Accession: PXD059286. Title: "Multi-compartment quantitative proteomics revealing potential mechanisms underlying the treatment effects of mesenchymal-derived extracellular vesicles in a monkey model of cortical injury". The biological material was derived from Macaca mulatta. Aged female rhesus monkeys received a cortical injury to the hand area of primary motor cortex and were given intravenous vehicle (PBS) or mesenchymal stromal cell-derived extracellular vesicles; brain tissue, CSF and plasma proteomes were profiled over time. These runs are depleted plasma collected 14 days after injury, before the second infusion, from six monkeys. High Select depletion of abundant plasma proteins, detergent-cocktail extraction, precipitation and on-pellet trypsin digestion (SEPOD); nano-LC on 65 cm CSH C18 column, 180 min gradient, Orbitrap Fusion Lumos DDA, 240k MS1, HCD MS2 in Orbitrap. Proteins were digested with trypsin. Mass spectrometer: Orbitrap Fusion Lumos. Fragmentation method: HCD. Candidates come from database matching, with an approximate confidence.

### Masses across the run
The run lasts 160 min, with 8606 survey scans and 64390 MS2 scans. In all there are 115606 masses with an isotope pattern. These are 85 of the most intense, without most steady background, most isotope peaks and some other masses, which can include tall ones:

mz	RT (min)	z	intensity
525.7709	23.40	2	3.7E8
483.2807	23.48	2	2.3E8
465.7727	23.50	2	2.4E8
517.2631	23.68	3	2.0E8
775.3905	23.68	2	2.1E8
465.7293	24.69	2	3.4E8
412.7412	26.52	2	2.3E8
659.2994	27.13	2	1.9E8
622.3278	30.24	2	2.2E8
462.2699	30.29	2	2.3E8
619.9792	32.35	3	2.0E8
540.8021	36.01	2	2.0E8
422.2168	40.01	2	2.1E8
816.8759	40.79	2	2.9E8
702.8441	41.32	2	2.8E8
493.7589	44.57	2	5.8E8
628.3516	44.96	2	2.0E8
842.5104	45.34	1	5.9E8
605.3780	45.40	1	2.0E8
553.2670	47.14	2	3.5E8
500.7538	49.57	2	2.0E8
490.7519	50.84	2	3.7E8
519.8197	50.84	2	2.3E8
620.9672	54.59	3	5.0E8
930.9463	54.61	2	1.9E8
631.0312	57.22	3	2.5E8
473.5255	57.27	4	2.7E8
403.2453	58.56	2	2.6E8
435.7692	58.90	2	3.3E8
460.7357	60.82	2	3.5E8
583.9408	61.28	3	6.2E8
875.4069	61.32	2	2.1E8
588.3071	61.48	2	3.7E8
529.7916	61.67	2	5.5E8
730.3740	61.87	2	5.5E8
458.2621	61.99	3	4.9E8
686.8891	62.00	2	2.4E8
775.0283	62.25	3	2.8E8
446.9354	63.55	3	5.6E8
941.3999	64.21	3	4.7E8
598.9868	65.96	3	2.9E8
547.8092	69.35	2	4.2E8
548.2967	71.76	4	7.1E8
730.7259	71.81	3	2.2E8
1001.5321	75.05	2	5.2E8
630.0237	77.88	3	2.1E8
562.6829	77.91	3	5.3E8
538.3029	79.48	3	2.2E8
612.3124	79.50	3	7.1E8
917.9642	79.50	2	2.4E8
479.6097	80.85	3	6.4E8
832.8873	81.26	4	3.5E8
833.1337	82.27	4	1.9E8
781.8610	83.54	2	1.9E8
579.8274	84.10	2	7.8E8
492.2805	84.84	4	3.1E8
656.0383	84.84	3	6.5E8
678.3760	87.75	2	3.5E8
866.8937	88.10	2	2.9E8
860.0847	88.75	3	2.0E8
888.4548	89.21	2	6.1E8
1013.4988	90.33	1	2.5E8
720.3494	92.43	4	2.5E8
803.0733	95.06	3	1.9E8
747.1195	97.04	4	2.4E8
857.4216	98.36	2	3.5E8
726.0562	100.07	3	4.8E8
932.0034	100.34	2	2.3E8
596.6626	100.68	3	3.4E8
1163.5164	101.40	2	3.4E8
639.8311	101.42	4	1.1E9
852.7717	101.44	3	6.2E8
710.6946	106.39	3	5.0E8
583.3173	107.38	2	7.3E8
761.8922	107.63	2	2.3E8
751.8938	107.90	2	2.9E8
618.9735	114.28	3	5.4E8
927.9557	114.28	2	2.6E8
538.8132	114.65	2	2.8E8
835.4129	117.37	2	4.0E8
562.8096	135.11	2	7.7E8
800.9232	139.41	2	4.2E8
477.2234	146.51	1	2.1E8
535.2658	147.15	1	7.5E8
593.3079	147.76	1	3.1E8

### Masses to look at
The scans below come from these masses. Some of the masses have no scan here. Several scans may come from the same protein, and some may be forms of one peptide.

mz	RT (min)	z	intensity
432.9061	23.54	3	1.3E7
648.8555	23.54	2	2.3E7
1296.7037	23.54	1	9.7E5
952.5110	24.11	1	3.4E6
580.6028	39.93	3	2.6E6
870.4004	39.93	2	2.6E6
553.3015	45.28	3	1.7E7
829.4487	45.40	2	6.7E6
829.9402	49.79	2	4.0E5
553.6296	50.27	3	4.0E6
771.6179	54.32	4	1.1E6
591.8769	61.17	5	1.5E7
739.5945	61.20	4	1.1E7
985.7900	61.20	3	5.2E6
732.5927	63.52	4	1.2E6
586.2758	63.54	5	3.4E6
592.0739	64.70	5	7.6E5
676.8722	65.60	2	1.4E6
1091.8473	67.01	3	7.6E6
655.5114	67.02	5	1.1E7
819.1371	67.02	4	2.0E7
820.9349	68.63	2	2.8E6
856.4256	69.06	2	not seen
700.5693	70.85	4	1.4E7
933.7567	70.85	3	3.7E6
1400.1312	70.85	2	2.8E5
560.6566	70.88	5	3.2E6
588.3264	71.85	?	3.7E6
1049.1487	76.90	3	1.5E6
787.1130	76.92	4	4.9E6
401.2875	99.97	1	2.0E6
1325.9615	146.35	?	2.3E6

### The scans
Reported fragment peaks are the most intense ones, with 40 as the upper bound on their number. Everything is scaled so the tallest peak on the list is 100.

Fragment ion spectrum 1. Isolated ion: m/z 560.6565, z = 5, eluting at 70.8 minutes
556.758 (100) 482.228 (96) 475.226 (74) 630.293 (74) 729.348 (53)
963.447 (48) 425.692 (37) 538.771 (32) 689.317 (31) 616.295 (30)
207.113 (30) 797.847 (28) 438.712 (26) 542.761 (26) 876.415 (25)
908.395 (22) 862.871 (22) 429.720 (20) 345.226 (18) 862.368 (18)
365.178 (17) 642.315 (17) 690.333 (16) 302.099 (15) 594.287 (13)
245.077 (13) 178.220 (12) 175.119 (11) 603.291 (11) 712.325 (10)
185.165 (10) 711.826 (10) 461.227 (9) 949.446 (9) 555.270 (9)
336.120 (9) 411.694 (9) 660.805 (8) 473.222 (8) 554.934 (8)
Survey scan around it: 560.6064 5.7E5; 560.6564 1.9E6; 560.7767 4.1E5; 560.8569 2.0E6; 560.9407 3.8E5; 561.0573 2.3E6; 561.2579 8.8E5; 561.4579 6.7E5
Peaks accounted for: y_1 (175.119); y_3 (345.226); y_5 (642.315); y_6 (729.348); y_6^2 (365.178); y_7 (876.415); y_7^2 (438.712); y_8 (963.447); y_8^2 (482.228); y_9^2 (538.771); y_10^2 (603.291); y_11^2 (660.805); y_12^2 (689.317); b_7^2 (425.692); b_8 (949.446); b_8^2 (475.226); b_9^2 (556.758); b_10^2 (630.293); b_11^2 (711.826); b_13^2 (797.847); b_14^2 (862.368); y_6-17 (712.325); y_8-18^2 (473.222); y_10-18^2 (594.287); internal DE (245.077); internal GDE (302.099); internal YGD (336.120); b_14^2 isotope (862.871)
Peptide: NRPANHC[Carbamidomethyl]VYFYGDEISFSC[Carbamidomethyl]HGIR
Match confidence: very strong, 99%

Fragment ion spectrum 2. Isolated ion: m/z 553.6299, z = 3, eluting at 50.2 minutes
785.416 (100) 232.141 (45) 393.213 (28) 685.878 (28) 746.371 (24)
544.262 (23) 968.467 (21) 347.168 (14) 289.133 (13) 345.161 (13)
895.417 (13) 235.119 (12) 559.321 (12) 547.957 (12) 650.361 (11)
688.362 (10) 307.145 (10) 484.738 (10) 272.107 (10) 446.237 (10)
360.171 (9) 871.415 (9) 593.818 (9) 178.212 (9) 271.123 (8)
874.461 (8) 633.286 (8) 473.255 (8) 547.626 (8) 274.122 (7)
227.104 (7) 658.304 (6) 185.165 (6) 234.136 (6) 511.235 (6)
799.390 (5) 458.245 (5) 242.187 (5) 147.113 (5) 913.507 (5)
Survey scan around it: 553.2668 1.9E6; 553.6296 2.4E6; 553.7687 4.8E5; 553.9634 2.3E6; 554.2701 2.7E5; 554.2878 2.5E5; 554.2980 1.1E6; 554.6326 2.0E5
Peaks accounted for: y_2 (232.141); y_3 (347.168); y_4 (446.237); y_5 (559.321); y_6 (688.362); y_7 (785.416); y_7^2 (393.213); y_8 (913.507); y_10^2 (593.818); y_11^2 (650.361); y_12^2 (685.878); b_2 (289.133); b_3 (360.171); b_4 (473.255); b_5 (633.286); b_6 (746.371); b_7 (874.461); b_2-18 (271.123); b_2-17 (272.107); parent-18^3 (547.626); parent-17^3 (547.957); internal PE (227.104); internal LK (242.187); internal LC[Carbamidomethyl] (274.122); internal ALC[Carbamidomethyl] (345.161); internal ALC[Carbamidomethyl]L (458.245)
Peptide: C[Carbamidomethyl]KALC[Carbamidomethyl]LKPELVN[Deamidated]GR
Match confidence: weak, 50%
Other possibilities: C[Carbamidomethyl]KALC[Carbamidomethyl]LKPEIVN[Deamidated]GR - weak, 50%

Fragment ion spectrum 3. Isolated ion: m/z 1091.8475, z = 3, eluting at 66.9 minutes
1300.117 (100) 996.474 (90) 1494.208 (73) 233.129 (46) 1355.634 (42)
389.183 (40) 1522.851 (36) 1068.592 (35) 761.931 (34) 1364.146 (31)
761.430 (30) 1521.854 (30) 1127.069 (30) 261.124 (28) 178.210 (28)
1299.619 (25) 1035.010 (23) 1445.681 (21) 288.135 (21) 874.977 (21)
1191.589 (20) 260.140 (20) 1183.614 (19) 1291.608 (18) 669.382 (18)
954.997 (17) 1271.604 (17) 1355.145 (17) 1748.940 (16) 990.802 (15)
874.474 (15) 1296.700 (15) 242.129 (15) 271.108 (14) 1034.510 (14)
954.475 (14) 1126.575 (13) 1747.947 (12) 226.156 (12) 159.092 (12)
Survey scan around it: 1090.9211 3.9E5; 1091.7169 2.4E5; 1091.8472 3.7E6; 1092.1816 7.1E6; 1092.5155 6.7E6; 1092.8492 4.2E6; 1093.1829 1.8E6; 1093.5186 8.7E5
Peaks accounted for: y_5 (669.382); y_9 (1068.592); y_10 (1183.614); y_11 (1296.700); y_13 (1521.854); y_13^2 (761.430); y_15 (1747.947); y_15^2 (874.474); y_17^2 (1034.510); y_19^2 (1126.575); y_22^2 (1299.619); b_2 (288.135); y_23-17^2 (1355.145); a_2 (260.140); internal PYQ (389.183); immonium W (159.092); y_13^2 isotope (761.931); y_15^2 isotope (874.977); y_17^2 isotope (1035.010); y_19^2 isotope (1127.069); y_13 isotope (1522.851); y_15 isotope (1748.940)
Peptide: WTPYQGC[Carbamidomethyl]EALC[Carbamidomethyl]C[Carbamidomethyl]PEPKLDSAQITQHRK
Match confidence: strong, 90%

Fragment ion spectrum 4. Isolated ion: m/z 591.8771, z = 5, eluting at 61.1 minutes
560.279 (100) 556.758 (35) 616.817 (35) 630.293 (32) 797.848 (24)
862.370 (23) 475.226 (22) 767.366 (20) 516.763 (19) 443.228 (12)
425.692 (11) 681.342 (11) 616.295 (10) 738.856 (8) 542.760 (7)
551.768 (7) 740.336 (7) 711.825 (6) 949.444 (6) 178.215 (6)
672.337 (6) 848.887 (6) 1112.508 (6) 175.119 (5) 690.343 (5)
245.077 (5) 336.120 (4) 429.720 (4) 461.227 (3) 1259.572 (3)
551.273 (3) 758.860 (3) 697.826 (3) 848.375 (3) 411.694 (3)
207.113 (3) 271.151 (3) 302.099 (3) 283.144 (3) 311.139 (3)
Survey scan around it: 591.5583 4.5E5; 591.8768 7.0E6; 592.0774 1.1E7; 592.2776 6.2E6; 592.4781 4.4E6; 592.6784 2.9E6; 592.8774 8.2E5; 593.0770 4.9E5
Against scan 1, the neutral mass is about 156.10 Da heavier. Shared peaks include that scan's b_8, b_8^2, b_9^2, b_10^2, b_11^2, b_13^2, b_14^2 and y_1. Shifted by that mass, divided by the ion's charge: that scan's y_6^2 to 443.228 (y_7^2 here), y_7^2 to 516.763 (y_8^2 here), y_8^2 to 560.279 (y_9^2 here), y_9^2 to 616.817 (y_10^2 here), y_10^2 to 681.342 (y_11^2 here).
Peaks accounted for: y_1 (175.119); y_7^2 (443.228); y_8^2 (516.763); y_9^2 (560.279); y_10^2 (616.817); y_11^2 (681.342); y_12^2 (738.856); y_13^2 (767.366); b_2 (271.151); b_6 (690.343); b_7^2 (425.692); b_8 (949.444); b_8^2 (475.226); b_9 (1112.508); b_9^2 (556.758); b_10 (1259.572); b_10^2 (630.293); b_11^2 (711.825); b_12^2 (740.336); b_13^2 (797.848); b_14^2 (862.370); y_9-18^2 (551.273); y_9-17^2 (551.768); y_13-17^2 (758.860); b_6-18 (672.337); internal DE (245.077); internal YF-28 (283.144); internal GDE (302.099); internal YF (311.139); internal YGD (336.120)
Peptide: NRPANHC[Carbamidomethyl]VYFYGDEISFSC[Carbamidomethyl]HGIRR
Match confidence: very strong, 99%

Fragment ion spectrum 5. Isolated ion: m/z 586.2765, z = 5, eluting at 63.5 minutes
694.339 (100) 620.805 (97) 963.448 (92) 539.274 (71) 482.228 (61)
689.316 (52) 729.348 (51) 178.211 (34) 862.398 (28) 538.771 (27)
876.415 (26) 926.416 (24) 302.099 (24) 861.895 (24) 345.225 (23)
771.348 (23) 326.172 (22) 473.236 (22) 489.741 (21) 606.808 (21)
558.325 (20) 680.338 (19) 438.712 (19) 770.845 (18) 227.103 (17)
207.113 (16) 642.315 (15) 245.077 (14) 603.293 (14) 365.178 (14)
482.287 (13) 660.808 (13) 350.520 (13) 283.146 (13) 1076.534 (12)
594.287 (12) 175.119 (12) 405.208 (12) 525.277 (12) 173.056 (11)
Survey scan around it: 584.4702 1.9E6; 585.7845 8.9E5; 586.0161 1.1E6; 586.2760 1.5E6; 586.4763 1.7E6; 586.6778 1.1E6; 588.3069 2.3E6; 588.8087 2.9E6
Compared with scan 1, this peptide measures about 128.10 Da heavier. Shared peaks include scan 1's y_7, y_7^2, y_8, y_8^2, y_9^2, y_10^2, y_11^2 and y_12^2. Moved by the same mass, divided by the ion's charge: scan 1's b_7^2 to 489.741 (b_8^2 here), b_8^2 to 539.274 (b_9^2 here), b_9^2 to 620.805 (b_10^2 here), b_10^2 to 694.339 (b_11^2 here), b_13^2 to 861.895 (b_14^2 here).
Peaks accounted for: y_1 (175.119); y_3 (345.225); y_4 (482.287); y_5 (642.315); y_6 (729.348); y_6^2 (365.178); y_7 (876.415); y_7^2 (438.712); y_8 (963.448); y_8^2 (482.228); y_9 (1076.534); y_9^2 (538.771); y_10^2 (603.293); y_11^2 (660.808); y_12^2 (689.316); y_13^2 (770.845); b_8^2 (489.741); b_9^2 (539.274); b_10^2 (620.805); b_11^2 (694.339); b_14^2 (861.895); b_15^2 (926.416); y_10-18^2 (594.287); internal GD (173.056); internal DE (245.077); internal GDE (302.099); y_13^2 isotope (771.348); b_14^2 isotope (862.398)
Peptide: KNRPANHC[Carbamidomethyl]VYFYGDEISFSC[Carbamidomethyl]HGIR
Match confidence: very strong, 99%

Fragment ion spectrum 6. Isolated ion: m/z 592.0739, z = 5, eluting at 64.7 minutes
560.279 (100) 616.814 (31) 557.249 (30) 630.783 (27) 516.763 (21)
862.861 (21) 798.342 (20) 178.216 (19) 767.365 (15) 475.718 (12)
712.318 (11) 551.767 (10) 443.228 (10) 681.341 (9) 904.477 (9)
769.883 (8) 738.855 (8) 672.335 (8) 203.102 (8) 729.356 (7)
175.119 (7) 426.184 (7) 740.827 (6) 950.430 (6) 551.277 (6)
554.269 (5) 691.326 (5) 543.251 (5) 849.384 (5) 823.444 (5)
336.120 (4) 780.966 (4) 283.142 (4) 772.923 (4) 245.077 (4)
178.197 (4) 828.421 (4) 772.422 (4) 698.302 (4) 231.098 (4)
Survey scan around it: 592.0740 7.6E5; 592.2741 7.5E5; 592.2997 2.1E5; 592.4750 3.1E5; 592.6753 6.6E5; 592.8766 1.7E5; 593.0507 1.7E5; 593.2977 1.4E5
Against scan 4, the neutral mass is about 0.98 Da heavier. The peaks in common include scan 4's y_1, y_7^2, y_8^2, y_9^2, y_10^2, y_11^2, y_12^2 and y_13^2. Moved by the same mass, divided by the ion's charge: that scan's b_6 to 691.326, b_7^2 to 426.184, b_8 to 950.430, b_8^2 to 475.718, b_9^2 to 557.249.
Peaks accounted for: y_1 (175.119); y_7^2 (443.228); y_8^2 (516.763); y_9^2 (560.279); y_10^2 (616.814); y_11^2 (681.341); y_12^2 (738.855); y_13^2 (767.365); b_5 (554.269); b_6 (691.326); b_7^2 (426.184); b_8 (950.430); b_8^2 (475.718); b_9^2 (557.249); b_10^2 (630.783); b_11^2 (712.318); b_12^2 (740.827); b_13^2 (798.342); b_14^2 (862.861); y_9-18^2 (551.277); y_9-17^2 (551.767); y_11-18^2 (672.335); internal DE (245.077); internal PAN (283.142); internal YGD (336.120)
Peptide: N[Deamidated]RPANHC[Carbamidomethyl]VYFYGDEISFSC[Carbamidomethyl]HGIRR
Match confidence: moderate, 75%
Other possibilities: NRPAN[Deamidated]HC[Carbamidomethyl]VYFYGDEISFSC[Carbamidomethyl]HGIRR - very weak, 20%

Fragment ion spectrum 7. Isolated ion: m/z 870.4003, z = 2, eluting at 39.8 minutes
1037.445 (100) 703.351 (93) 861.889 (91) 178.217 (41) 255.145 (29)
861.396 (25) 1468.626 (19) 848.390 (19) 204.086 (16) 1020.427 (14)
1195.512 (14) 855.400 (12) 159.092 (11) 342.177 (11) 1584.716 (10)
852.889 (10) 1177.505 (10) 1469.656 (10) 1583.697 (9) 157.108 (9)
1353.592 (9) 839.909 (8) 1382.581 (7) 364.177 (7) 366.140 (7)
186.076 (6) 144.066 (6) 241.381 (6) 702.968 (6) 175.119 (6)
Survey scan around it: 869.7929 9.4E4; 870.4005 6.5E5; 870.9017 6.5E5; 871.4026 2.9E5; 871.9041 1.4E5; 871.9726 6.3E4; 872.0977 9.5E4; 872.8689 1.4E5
Peaks accounted for: y_1 (175.119); y_6 (703.351); y_10 (1177.505); y_14 (1583.697); b_9 (1037.445); b_11 (1195.512); b_13 (1468.626); y_1-18 (157.108); y_2-17 (255.145); y_3-17 (342.177); b_9-17 (1020.427); parent-18^2 (861.396); parent-17^2 (861.889); immonium W (159.092)
Peptide: RFSATC[Carbamidomethyl]QADGTWSPR
Match confidence: strong, 90%

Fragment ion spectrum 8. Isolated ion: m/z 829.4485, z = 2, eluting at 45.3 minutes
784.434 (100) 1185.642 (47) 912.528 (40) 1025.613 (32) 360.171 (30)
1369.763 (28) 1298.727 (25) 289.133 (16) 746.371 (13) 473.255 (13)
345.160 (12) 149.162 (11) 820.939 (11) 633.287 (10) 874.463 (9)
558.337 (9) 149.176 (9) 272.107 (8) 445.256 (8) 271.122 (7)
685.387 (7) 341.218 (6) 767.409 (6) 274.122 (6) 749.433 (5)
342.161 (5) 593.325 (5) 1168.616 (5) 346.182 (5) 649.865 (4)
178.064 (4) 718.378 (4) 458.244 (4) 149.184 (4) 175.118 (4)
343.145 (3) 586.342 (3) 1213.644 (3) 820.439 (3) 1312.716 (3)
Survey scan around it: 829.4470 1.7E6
Peaks accounted for: y_1 (175.118); y_3 (346.182); y_4 (445.256); y_5 (558.337); y_7 (784.434); y_8 (912.528); y_9 (1025.613); y_10 (1185.642); y_10^2 (593.325); y_11 (1298.727); y_11^2 (649.865); y_12 (1369.763); y_12^2 (685.387); y_13^2 (749.433); b_2 (289.133); b_3 (360.171); b_4 (473.255); b_5 (633.287); b_6 (746.371); b_7 (874.463); b_10 (1213.644); b_11 (1312.716); y_7-17 (767.409); y_10-17 (1168.616); b_2-18 (271.122); b_2-17 (272.107); b_3-18 (342.161); b_3-17 (343.145); a_6 (718.378); parent-18^2 (820.439); parent-17^2 (820.939); internal LC[Carbamidomethyl] (274.122); internal ALC[Carbamidomethyl] (345.160); internal ALC[Carbamidomethyl]L (458.244)
Peptide: C[Carbamidomethyl]KALC[Carbamidomethyl]LKPELVNGR
Match confidence: weak, 50%
Other possibilities: C[Carbamidomethyl]KALC[Carbamidomethyl]LKPEIVNGR - weak, 50%

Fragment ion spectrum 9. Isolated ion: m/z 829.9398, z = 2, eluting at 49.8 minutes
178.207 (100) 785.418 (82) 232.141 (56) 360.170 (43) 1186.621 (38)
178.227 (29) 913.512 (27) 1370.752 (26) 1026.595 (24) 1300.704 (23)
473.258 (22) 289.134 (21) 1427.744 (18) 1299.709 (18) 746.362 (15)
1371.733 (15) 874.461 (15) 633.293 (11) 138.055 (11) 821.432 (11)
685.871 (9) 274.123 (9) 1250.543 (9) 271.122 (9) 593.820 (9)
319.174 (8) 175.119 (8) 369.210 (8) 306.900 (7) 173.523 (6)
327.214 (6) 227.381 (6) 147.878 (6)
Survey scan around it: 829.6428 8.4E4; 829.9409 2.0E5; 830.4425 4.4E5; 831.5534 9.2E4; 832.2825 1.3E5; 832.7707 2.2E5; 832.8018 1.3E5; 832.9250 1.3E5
Peaks accounted for: y_1 (175.119); y_2 (232.141); y_7 (785.418); y_8 (913.512); y_9 (1026.595); y_10 (1186.621); y_10^2 (593.820); y_11 (1299.709); y_12 (1370.752); y_12^2 (685.871); b_2 (289.134); b_3 (360.170); b_4 (473.258); b_5 (633.293); b_6 (746.362); b_7 (874.461); b_12 (1427.744); b_2-18 (271.122); parent-17^2 (821.432); internal LC[Carbamidomethyl] (274.123); y_11 isotope (1300.704)
Peptide: C[Carbamidomethyl]KALC[Carbamidomethyl]LKPELVN[Deamidated]GR
Match confidence: weak, 50%
Other possibilities: C[Carbamidomethyl]KALC[Carbamidomethyl]LKPEIVN[Deamidated]GR - weak, 50%

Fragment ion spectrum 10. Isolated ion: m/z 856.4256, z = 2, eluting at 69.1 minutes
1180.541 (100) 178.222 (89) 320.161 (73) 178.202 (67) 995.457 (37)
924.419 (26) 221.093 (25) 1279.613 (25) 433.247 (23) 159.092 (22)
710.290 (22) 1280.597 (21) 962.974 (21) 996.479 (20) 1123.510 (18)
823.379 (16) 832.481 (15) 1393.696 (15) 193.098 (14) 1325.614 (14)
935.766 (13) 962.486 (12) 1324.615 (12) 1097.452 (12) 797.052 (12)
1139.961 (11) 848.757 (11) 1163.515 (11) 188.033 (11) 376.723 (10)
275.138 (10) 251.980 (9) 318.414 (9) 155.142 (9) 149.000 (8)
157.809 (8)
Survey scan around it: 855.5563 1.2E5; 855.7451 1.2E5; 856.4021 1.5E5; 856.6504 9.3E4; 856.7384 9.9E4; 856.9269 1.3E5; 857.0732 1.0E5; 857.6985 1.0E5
Peaks accounted for: y_6 (710.290); y_7 (823.379); y_8 (924.419); y_9 (995.457); y_10 (1123.510); y_11 (1180.541); y_12 (1279.613); b_2 (221.093); b_3 (320.161); b_4 (433.247); y_11-17 (1163.515); a_2 (193.098)
Peptide: GYVLVGQATLSC[Carbamidomethyl]SNSR
Match confidence: very strong, 99%

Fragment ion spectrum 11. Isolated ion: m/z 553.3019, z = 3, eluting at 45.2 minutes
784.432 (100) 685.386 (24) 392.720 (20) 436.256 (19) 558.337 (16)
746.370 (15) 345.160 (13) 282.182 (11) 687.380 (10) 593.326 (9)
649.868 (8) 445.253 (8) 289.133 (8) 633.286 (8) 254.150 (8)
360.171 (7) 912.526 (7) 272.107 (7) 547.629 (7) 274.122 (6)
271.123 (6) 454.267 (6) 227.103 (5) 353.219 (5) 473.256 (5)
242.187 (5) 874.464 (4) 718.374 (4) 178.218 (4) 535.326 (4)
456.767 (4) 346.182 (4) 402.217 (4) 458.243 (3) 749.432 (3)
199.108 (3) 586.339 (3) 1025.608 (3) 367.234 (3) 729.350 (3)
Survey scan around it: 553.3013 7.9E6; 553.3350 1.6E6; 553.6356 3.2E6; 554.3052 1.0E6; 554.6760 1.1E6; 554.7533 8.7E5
Peaks accounted for: y_3 (346.182); y_4 (445.253); y_5 (558.337); y_6 (687.380); y_7 (784.432); y_7^2 (392.720); y_8 (912.526); y_8^2 (456.767); y_9 (1025.608); y_10^2 (593.326); y_11^2 (649.868); y_12^2 (685.386); y_13^2 (749.432); b_2 (289.133); b_3 (360.171); b_4 (473.256); b_5 (633.286); b_6 (746.370); b_7 (874.464); b_2-18 (271.123); b_2-17 (272.107); b_6-17 (729.350); a_6 (718.374); parent-17^3 (547.629); internal PE-28 (199.108); internal PE (227.103); internal LK (242.187); internal LC[Carbamidomethyl] (274.122); internal ALC[Carbamidomethyl] (345.160); internal C[Carbamidomethyl]LK (402.217); internal ALC[Carbamidomethyl]L (458.243)
Peptide: C[Carbamidomethyl]KALC[Carbamidomethyl]LKPELVNGR
Match confidence: weak, 50%
Other possibilities: C[Carbamidomethyl]KALC[Carbamidomethyl]LKPEIVNGR - weak, 50%

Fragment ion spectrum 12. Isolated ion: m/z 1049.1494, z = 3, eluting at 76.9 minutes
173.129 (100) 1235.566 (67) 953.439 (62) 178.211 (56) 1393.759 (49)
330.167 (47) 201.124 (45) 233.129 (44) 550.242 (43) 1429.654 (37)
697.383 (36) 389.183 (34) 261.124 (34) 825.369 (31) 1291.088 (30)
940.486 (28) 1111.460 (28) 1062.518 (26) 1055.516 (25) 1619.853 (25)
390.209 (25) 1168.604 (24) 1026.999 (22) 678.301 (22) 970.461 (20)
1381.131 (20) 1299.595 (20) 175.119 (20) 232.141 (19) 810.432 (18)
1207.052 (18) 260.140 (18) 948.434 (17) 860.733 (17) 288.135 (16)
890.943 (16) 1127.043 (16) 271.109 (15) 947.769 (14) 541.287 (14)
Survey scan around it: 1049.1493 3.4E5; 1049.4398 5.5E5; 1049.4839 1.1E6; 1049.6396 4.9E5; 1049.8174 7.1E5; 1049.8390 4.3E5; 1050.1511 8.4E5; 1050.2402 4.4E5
Relative to scan 3, this peptide measures about 128.09 Da lighter. Shared peaks include that scan's b_2. Shifted by that mass: that scan's y_5 to 541.287 (y_4 here), y_9 to 940.486 (y_8 here), y_10 to 1055.516 (y_9 here), y_11 to 1168.604 (y_10 here), y_13 to 1393.759 (y_12 here).
Peaks accounted for: y_1 (175.119); y_4 (541.287); y_8 (940.486); y_9 (1055.516); y_10 (1168.604); y_12 (1393.759); y_12^2 (697.383); y_14 (1619.853); y_14^2 (810.432); y_16^2 (970.461); y_17^2 (1026.999); y_18^2 (1062.518); y_19^2 (1127.043); y_20^2 (1207.052); y_21^2 (1235.566); y_22^2 (1299.595); y_23^2 (1381.131); y_24^2 (1429.654); y_24^3 (953.439); b_2 (288.135); y_22-17^2 (1291.088); a_2 (260.140); internal PY-28 (233.129); internal PY (261.124); internal PYQ (389.183)
Peptide: WTPYQGC[Carbamidomethyl]EALC[Carbamidomethyl]C[Carbamidomethyl]PEPKLDSAQITQHR
Match confidence: very strong, 99%

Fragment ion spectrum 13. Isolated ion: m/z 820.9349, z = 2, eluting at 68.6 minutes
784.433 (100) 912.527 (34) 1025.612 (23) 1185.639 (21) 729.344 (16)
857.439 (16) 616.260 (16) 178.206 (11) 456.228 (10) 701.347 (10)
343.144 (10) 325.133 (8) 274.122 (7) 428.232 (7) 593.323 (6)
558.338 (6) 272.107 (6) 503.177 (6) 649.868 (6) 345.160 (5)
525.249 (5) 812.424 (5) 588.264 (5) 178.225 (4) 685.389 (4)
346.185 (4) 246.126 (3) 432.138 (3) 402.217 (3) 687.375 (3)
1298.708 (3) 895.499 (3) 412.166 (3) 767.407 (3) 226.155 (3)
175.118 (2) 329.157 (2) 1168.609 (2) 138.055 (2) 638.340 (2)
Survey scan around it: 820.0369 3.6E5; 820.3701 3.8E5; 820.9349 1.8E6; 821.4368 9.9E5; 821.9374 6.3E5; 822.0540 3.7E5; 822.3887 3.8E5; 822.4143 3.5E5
Peaks accounted for: y_1 (175.118); y_3 (346.185); y_5 (558.338); y_6 (687.375); y_7 (784.433); y_8 (912.527); y_9 (1025.612); y_10 (1185.639); y_10^2 (593.323); y_11^2 (649.868); y_12^2 (685.389); b_2 (272.107); b_3 (343.144); b_4 (456.228); b_5 (616.260); b_6 (729.344); b_7 (857.439); y_3-17 (329.157); y_7-17 (767.407); y_8-17 (895.499); y_10-17 (1168.609); b_3-18 (325.133); a_4 (428.232); a_5 (588.264); a_6 (701.347); parent-17^2 (812.424); internal KP (226.155); internal LC[Carbamidomethyl]-28 (246.126); internal LC[Carbamidomethyl] (274.122); internal ALC[Carbamidomethyl] (345.160); internal C[Carbamidomethyl]LK (402.217)
Peptide: C[Pyro-carbamidomethyl]KALC[Carbamidomethyl]LKPELVNGR
Match confidence: very weak, 35%
Other possibilities: C[Pyro-carbamidomethyl]KALC[Carbamidomethyl]LKPEIVNGR - very weak, 35%

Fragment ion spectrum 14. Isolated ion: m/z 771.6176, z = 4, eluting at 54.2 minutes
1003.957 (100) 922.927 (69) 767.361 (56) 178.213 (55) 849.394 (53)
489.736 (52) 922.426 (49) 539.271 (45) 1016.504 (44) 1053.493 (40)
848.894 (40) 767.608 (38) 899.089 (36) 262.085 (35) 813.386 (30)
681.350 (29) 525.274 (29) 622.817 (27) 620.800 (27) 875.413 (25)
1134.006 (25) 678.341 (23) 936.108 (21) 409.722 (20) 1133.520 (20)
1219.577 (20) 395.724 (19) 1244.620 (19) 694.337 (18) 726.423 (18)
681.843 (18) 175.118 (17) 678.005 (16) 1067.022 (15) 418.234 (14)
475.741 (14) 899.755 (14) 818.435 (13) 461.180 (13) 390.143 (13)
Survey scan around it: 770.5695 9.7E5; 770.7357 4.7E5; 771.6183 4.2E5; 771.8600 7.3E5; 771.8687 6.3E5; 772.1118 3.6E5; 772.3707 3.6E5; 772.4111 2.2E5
Compared with scan 4, the neutral mass is about 128.09 Da heavier. Recurring here: that scan's y_1 and y_13^2. Moved by the same mass, divided by the ion's charge: that scan's b_6 to 818.435 (b_7 here), b_7^2 to 489.736 (b_8^2 here), b_8^2 to 539.271 (b_9^2 here), b_9^2 to 620.800 (b_10^2 here), b_10^2 to 694.337 (b_11^2 here).
Peaks accounted for: y_1 (175.118); y_13^2 (767.361); y_14^2 (848.894); y_15^2 (922.426); y_16^2 (1003.957); y_17^2 (1053.493); b_7 (818.435); b_7^2 (409.722); b_8^2 (489.736); b_9^2 (539.271); b_10^2 (620.800); b_11^2 (694.337); y_14^2 isotope (849.394); y_15^2 isotope (922.927)
Peptide: KNRPANHC[Carbamidomethyl]VYFYGDEISFSC[Carbamidomethyl]HGIRR
Match confidence: strong, 90%

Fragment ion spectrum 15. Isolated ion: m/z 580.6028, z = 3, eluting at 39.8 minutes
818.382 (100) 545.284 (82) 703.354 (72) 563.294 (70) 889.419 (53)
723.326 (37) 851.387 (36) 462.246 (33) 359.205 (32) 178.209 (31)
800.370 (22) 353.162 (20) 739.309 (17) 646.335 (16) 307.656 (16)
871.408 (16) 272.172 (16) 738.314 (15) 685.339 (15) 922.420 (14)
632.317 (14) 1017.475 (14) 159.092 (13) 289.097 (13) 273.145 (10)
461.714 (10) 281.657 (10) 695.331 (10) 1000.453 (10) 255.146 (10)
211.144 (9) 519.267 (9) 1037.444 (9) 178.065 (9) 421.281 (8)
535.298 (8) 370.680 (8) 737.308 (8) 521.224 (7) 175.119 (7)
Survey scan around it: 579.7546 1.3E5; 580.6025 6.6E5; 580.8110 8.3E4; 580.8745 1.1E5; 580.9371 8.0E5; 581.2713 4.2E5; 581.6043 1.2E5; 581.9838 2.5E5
Same neutral mass as scan 7, in a different charge state and at about the same time. The peaks in common include scan 7's b_9, y_1 and y_6.
Peaks accounted for: y_1 (175.119); y_2 (272.172); y_3 (359.205); y_4 (545.284); y_4^2 (273.145); y_5 (646.335); y_6 (703.354); y_7 (818.382); y_8 (889.419); y_9 (1017.475); b_4 (462.246); b_5 (563.294); b_6 (723.326); b_7 (851.387); b_8 (922.420); b_8^2 (461.714); b_9 (1037.444); y_2-17 (255.146); y_6-18 (685.339); y_7-18 (800.370); y_8-18 (871.408); y_9-17 (1000.453); b_6-18^2 (353.162); a_5 (535.298); a_6 (695.331); internal C[Carbamidomethyl]Q (289.097); immonium W (159.092)
Peptide: RFSATC[Carbamidomethyl]QADGTWSPR
Match confidence: very strong, 99%

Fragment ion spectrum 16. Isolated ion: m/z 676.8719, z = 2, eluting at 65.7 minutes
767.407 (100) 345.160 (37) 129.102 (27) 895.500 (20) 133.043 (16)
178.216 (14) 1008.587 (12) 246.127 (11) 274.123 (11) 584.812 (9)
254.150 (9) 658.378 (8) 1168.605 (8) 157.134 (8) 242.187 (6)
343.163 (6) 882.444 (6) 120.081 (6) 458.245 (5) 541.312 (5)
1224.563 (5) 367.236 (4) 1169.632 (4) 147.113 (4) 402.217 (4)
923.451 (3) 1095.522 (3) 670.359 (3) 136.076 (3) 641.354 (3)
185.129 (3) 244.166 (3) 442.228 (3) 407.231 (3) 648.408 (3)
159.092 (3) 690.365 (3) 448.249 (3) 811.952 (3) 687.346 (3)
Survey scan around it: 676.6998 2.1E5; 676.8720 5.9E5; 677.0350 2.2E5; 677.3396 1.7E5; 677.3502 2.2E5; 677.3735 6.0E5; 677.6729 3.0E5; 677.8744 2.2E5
Peaks accounted for: y_5 (541.312); y_6 (670.359); y_7 (767.407); y_8 (895.500); y_9 (1008.587); y_10^2 (584.812); y_11^2 (641.354); b_2 (185.129); b_3 (345.160); b_4 (458.245); a_2 (157.134); internal LK (242.187); internal LC[Carbamidomethyl]-28 (246.127); internal LC[Carbamidomethyl] (274.123); internal C[Carbamidomethyl]LK (402.217); immonium C(cam) (133.043)
Peptide: ALC[Carbamidomethyl]LKPELVN[Ammonia-loss]GR
Match confidence: very weak, 35%
Other possibilities: ALC[Carbamidomethyl]LKPEIVN[Ammonia-loss]GR - very weak, 35%

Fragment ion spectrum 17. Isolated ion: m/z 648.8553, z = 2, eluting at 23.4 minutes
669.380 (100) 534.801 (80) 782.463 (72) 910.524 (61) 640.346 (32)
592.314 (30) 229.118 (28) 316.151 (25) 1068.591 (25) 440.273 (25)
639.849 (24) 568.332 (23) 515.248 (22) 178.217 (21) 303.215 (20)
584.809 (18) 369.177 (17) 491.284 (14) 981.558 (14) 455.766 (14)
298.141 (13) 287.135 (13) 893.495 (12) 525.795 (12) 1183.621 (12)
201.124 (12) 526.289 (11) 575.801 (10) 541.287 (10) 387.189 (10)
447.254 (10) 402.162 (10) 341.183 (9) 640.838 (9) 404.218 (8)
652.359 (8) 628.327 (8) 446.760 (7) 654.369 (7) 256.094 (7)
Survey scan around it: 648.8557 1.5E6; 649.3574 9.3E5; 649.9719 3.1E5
Compared with scan 3, the neutral mass is about 1976.82 Da lighter. Shared peaks include that scan's y_5, y_9 and y_10.
Peaks accounted for: y_2 (303.215); y_3 (440.273); y_4 (568.332); y_5 (669.380); y_6 (782.463); y_7 (910.524); y_7^2 (455.766); y_8 (981.558); y_8^2 (491.284); y_9 (1068.591); y_9^2 (534.801); y_10 (1183.621); y_10^2 (592.314); b_2 (229.118); b_3 (316.151); b_4 (387.189); b_5 (515.248); b_6 (628.327); b_10^2 (575.801); y_5-17 (652.359); y_7-17 (893.495); y_7-18^2 (446.760); y_7-17^2 (447.254); y_9-18^2 (525.795); y_9-17^2 (526.289); b_3-18 (298.141); b_4-18 (369.177); a_2 (201.124); parent-18^2 (639.849); parent-17^2 (640.346); internal SAQ (287.135); internal DSAQ (402.162)
Peptide: LDSAQITQHRK
Match confidence: very strong, 99%

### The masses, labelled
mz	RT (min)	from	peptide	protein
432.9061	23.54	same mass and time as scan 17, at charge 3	LDSAQITQHRK	C4b-binding protein alpha chain (G7MEQ0)
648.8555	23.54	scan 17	LDSAQITQHRK	C4b-binding protein alpha chain (G7MEQ0)
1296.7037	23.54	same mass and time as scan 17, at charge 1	LDSAQITQHRK	C4b-binding protein alpha chain (G7MEQ0)
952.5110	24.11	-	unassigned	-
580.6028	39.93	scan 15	RFSATC[Carbamidomethyl]QADGTWSPR	C4b-binding protein alpha chain (G7MEQ0)
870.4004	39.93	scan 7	RFSATC[Carbamidomethyl]QADGTWSPR	C4b-binding protein alpha chain (G7MEQ0)
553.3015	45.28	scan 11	C[Carbamidomethyl]KALC[Carbamidomethyl]LKPELVNGR (I or L uncertain)	C4b-binding protein alpha chain (G7MEQ0)
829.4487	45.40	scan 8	C[Carbamidomethyl]KALC[Carbamidomethyl]LKPELVNGR (I or L uncertain)	C4b-binding protein alpha chain (G7MEQ0)
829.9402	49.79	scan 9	C[Carbamidomethyl]KALC[Carbamidomethyl]LKPELVN[Deamidated]GR (I or L uncertain)	C4b-binding protein alpha chain (G7MEQ0)
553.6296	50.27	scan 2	C[Carbamidomethyl]KALC[Carbamidomethyl]LKPELVN[Deamidated]GR (I or L uncertain)	C4b-binding protein alpha chain (G7MEQ0)
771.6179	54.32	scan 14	KNRPANHC[Carbamidomethyl]VYFYGDEISFSC[Carbamidomethyl]HGIRR	C4b-binding protein alpha chain (G7MEQ0)
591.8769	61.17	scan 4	NRPANHC[Carbamidomethyl]VYFYGDEISFSC[Carbamidomethyl]HGIRR	C4b-binding protein alpha chain (G7MEQ0)
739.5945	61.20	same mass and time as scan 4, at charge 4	NRPANHC[Carbamidomethyl]VYFYGDEISFSC[Carbamidomethyl]HGIRR	C4b-binding protein alpha chain (G7MEQ0)
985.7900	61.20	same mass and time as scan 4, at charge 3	NRPANHC[Carbamidomethyl]VYFYGDEISFSC[Carbamidomethyl]HGIRR	C4b-binding protein alpha chain (G7MEQ0)
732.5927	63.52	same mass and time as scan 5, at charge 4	KNRPANHC[Carbamidomethyl]VYFYGDEISFSC[Carbamidomethyl]HGIR	C4b-binding protein alpha chain (G7MEQ0)
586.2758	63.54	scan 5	KNRPANHC[Carbamidomethyl]VYFYGDEISFSC[Carbamidomethyl]HGIR	C4b-binding protein alpha chain (G7MEQ0)
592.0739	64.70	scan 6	N[Deamidated]RPANHC[Carbamidomethyl]VYFYGDEISFSC[Carbamidomethyl]HGIRR (site uncertain)	C4b-binding protein alpha chain (G7MEQ0)
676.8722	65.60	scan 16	ALC[Carbamidomethyl]LKPELVN[Ammonia-loss]GR (only a guess)	C4b-binding protein alpha chain (G7MEQ0), if the peptide is right
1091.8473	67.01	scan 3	WTPYQGC[Carbamidomethyl]EALC[Carbamidomethyl]C[Carbamidomethyl]PEPKLDSAQITQHRK	C4b-binding protein alpha chain (G7MEQ0)
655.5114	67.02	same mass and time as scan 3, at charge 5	WTPYQGC[Carbamidomethyl]EALC[Carbamidomethyl]C[Carbamidomethyl]PEPKLDSAQITQHRK	C4b-binding protein alpha chain (G7MEQ0)
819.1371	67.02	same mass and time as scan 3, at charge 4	WTPYQGC[Carbamidomethyl]EALC[Carbamidomethyl]C[Carbamidomethyl]PEPKLDSAQITQHRK	C4b-binding protein alpha chain (G7MEQ0)
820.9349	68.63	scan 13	C[Pyro-carbamidomethyl]KALC[Carbamidomethyl]LKPELVNGR (only a guess)	C4b-binding protein alpha chain (G7MEQ0), if the peptide is right
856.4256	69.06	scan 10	GYVLVGQATLSC[Carbamidomethyl]SNSR	C4b-binding protein alpha chain (G7MEQ0)
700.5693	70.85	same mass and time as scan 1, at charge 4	NRPANHC[Carbamidomethyl]VYFYGDEISFSC[Carbamidomethyl]HGIR	C4b-binding protein alpha chain (G7MEQ0)
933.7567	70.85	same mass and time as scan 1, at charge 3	NRPANHC[Carbamidomethyl]VYFYGDEISFSC[Carbamidomethyl]HGIR	C4b-binding protein alpha chain (G7MEQ0)
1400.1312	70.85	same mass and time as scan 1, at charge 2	NRPANHC[Carbamidomethyl]VYFYGDEISFSC[Carbamidomethyl]HGIR	C4b-binding protein alpha chain (G7MEQ0)
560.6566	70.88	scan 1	NRPANHC[Carbamidomethyl]VYFYGDEISFSC[Carbamidomethyl]HGIR	C4b-binding protein alpha chain (G7MEQ0)
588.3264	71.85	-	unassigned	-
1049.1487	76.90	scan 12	WTPYQGC[Carbamidomethyl]EALC[Carbamidomethyl]C[Carbamidomethyl]PEPKLDSAQITQHR	C4b-binding protein alpha chain (G7MEQ0)
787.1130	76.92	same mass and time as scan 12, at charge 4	WTPYQGC[Carbamidomethyl]EALC[Carbamidomethyl]C[Carbamidomethyl]PEPKLDSAQITQHR	C4b-binding protein alpha chain (G7MEQ0)
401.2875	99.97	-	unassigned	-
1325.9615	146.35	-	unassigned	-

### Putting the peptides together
- Scans 1, 2, 3, 4, 5, 6, 7, 8, 9, 10, 11, 12, 14, 15 and 17: 10 peptides of C4b-binding protein alpha chain (EGK_01711, G7MEQ0). These scans cover residues 427-491, 530-545 and 553-566 of its 670 residues. Scans 13 and 16 may belong here too.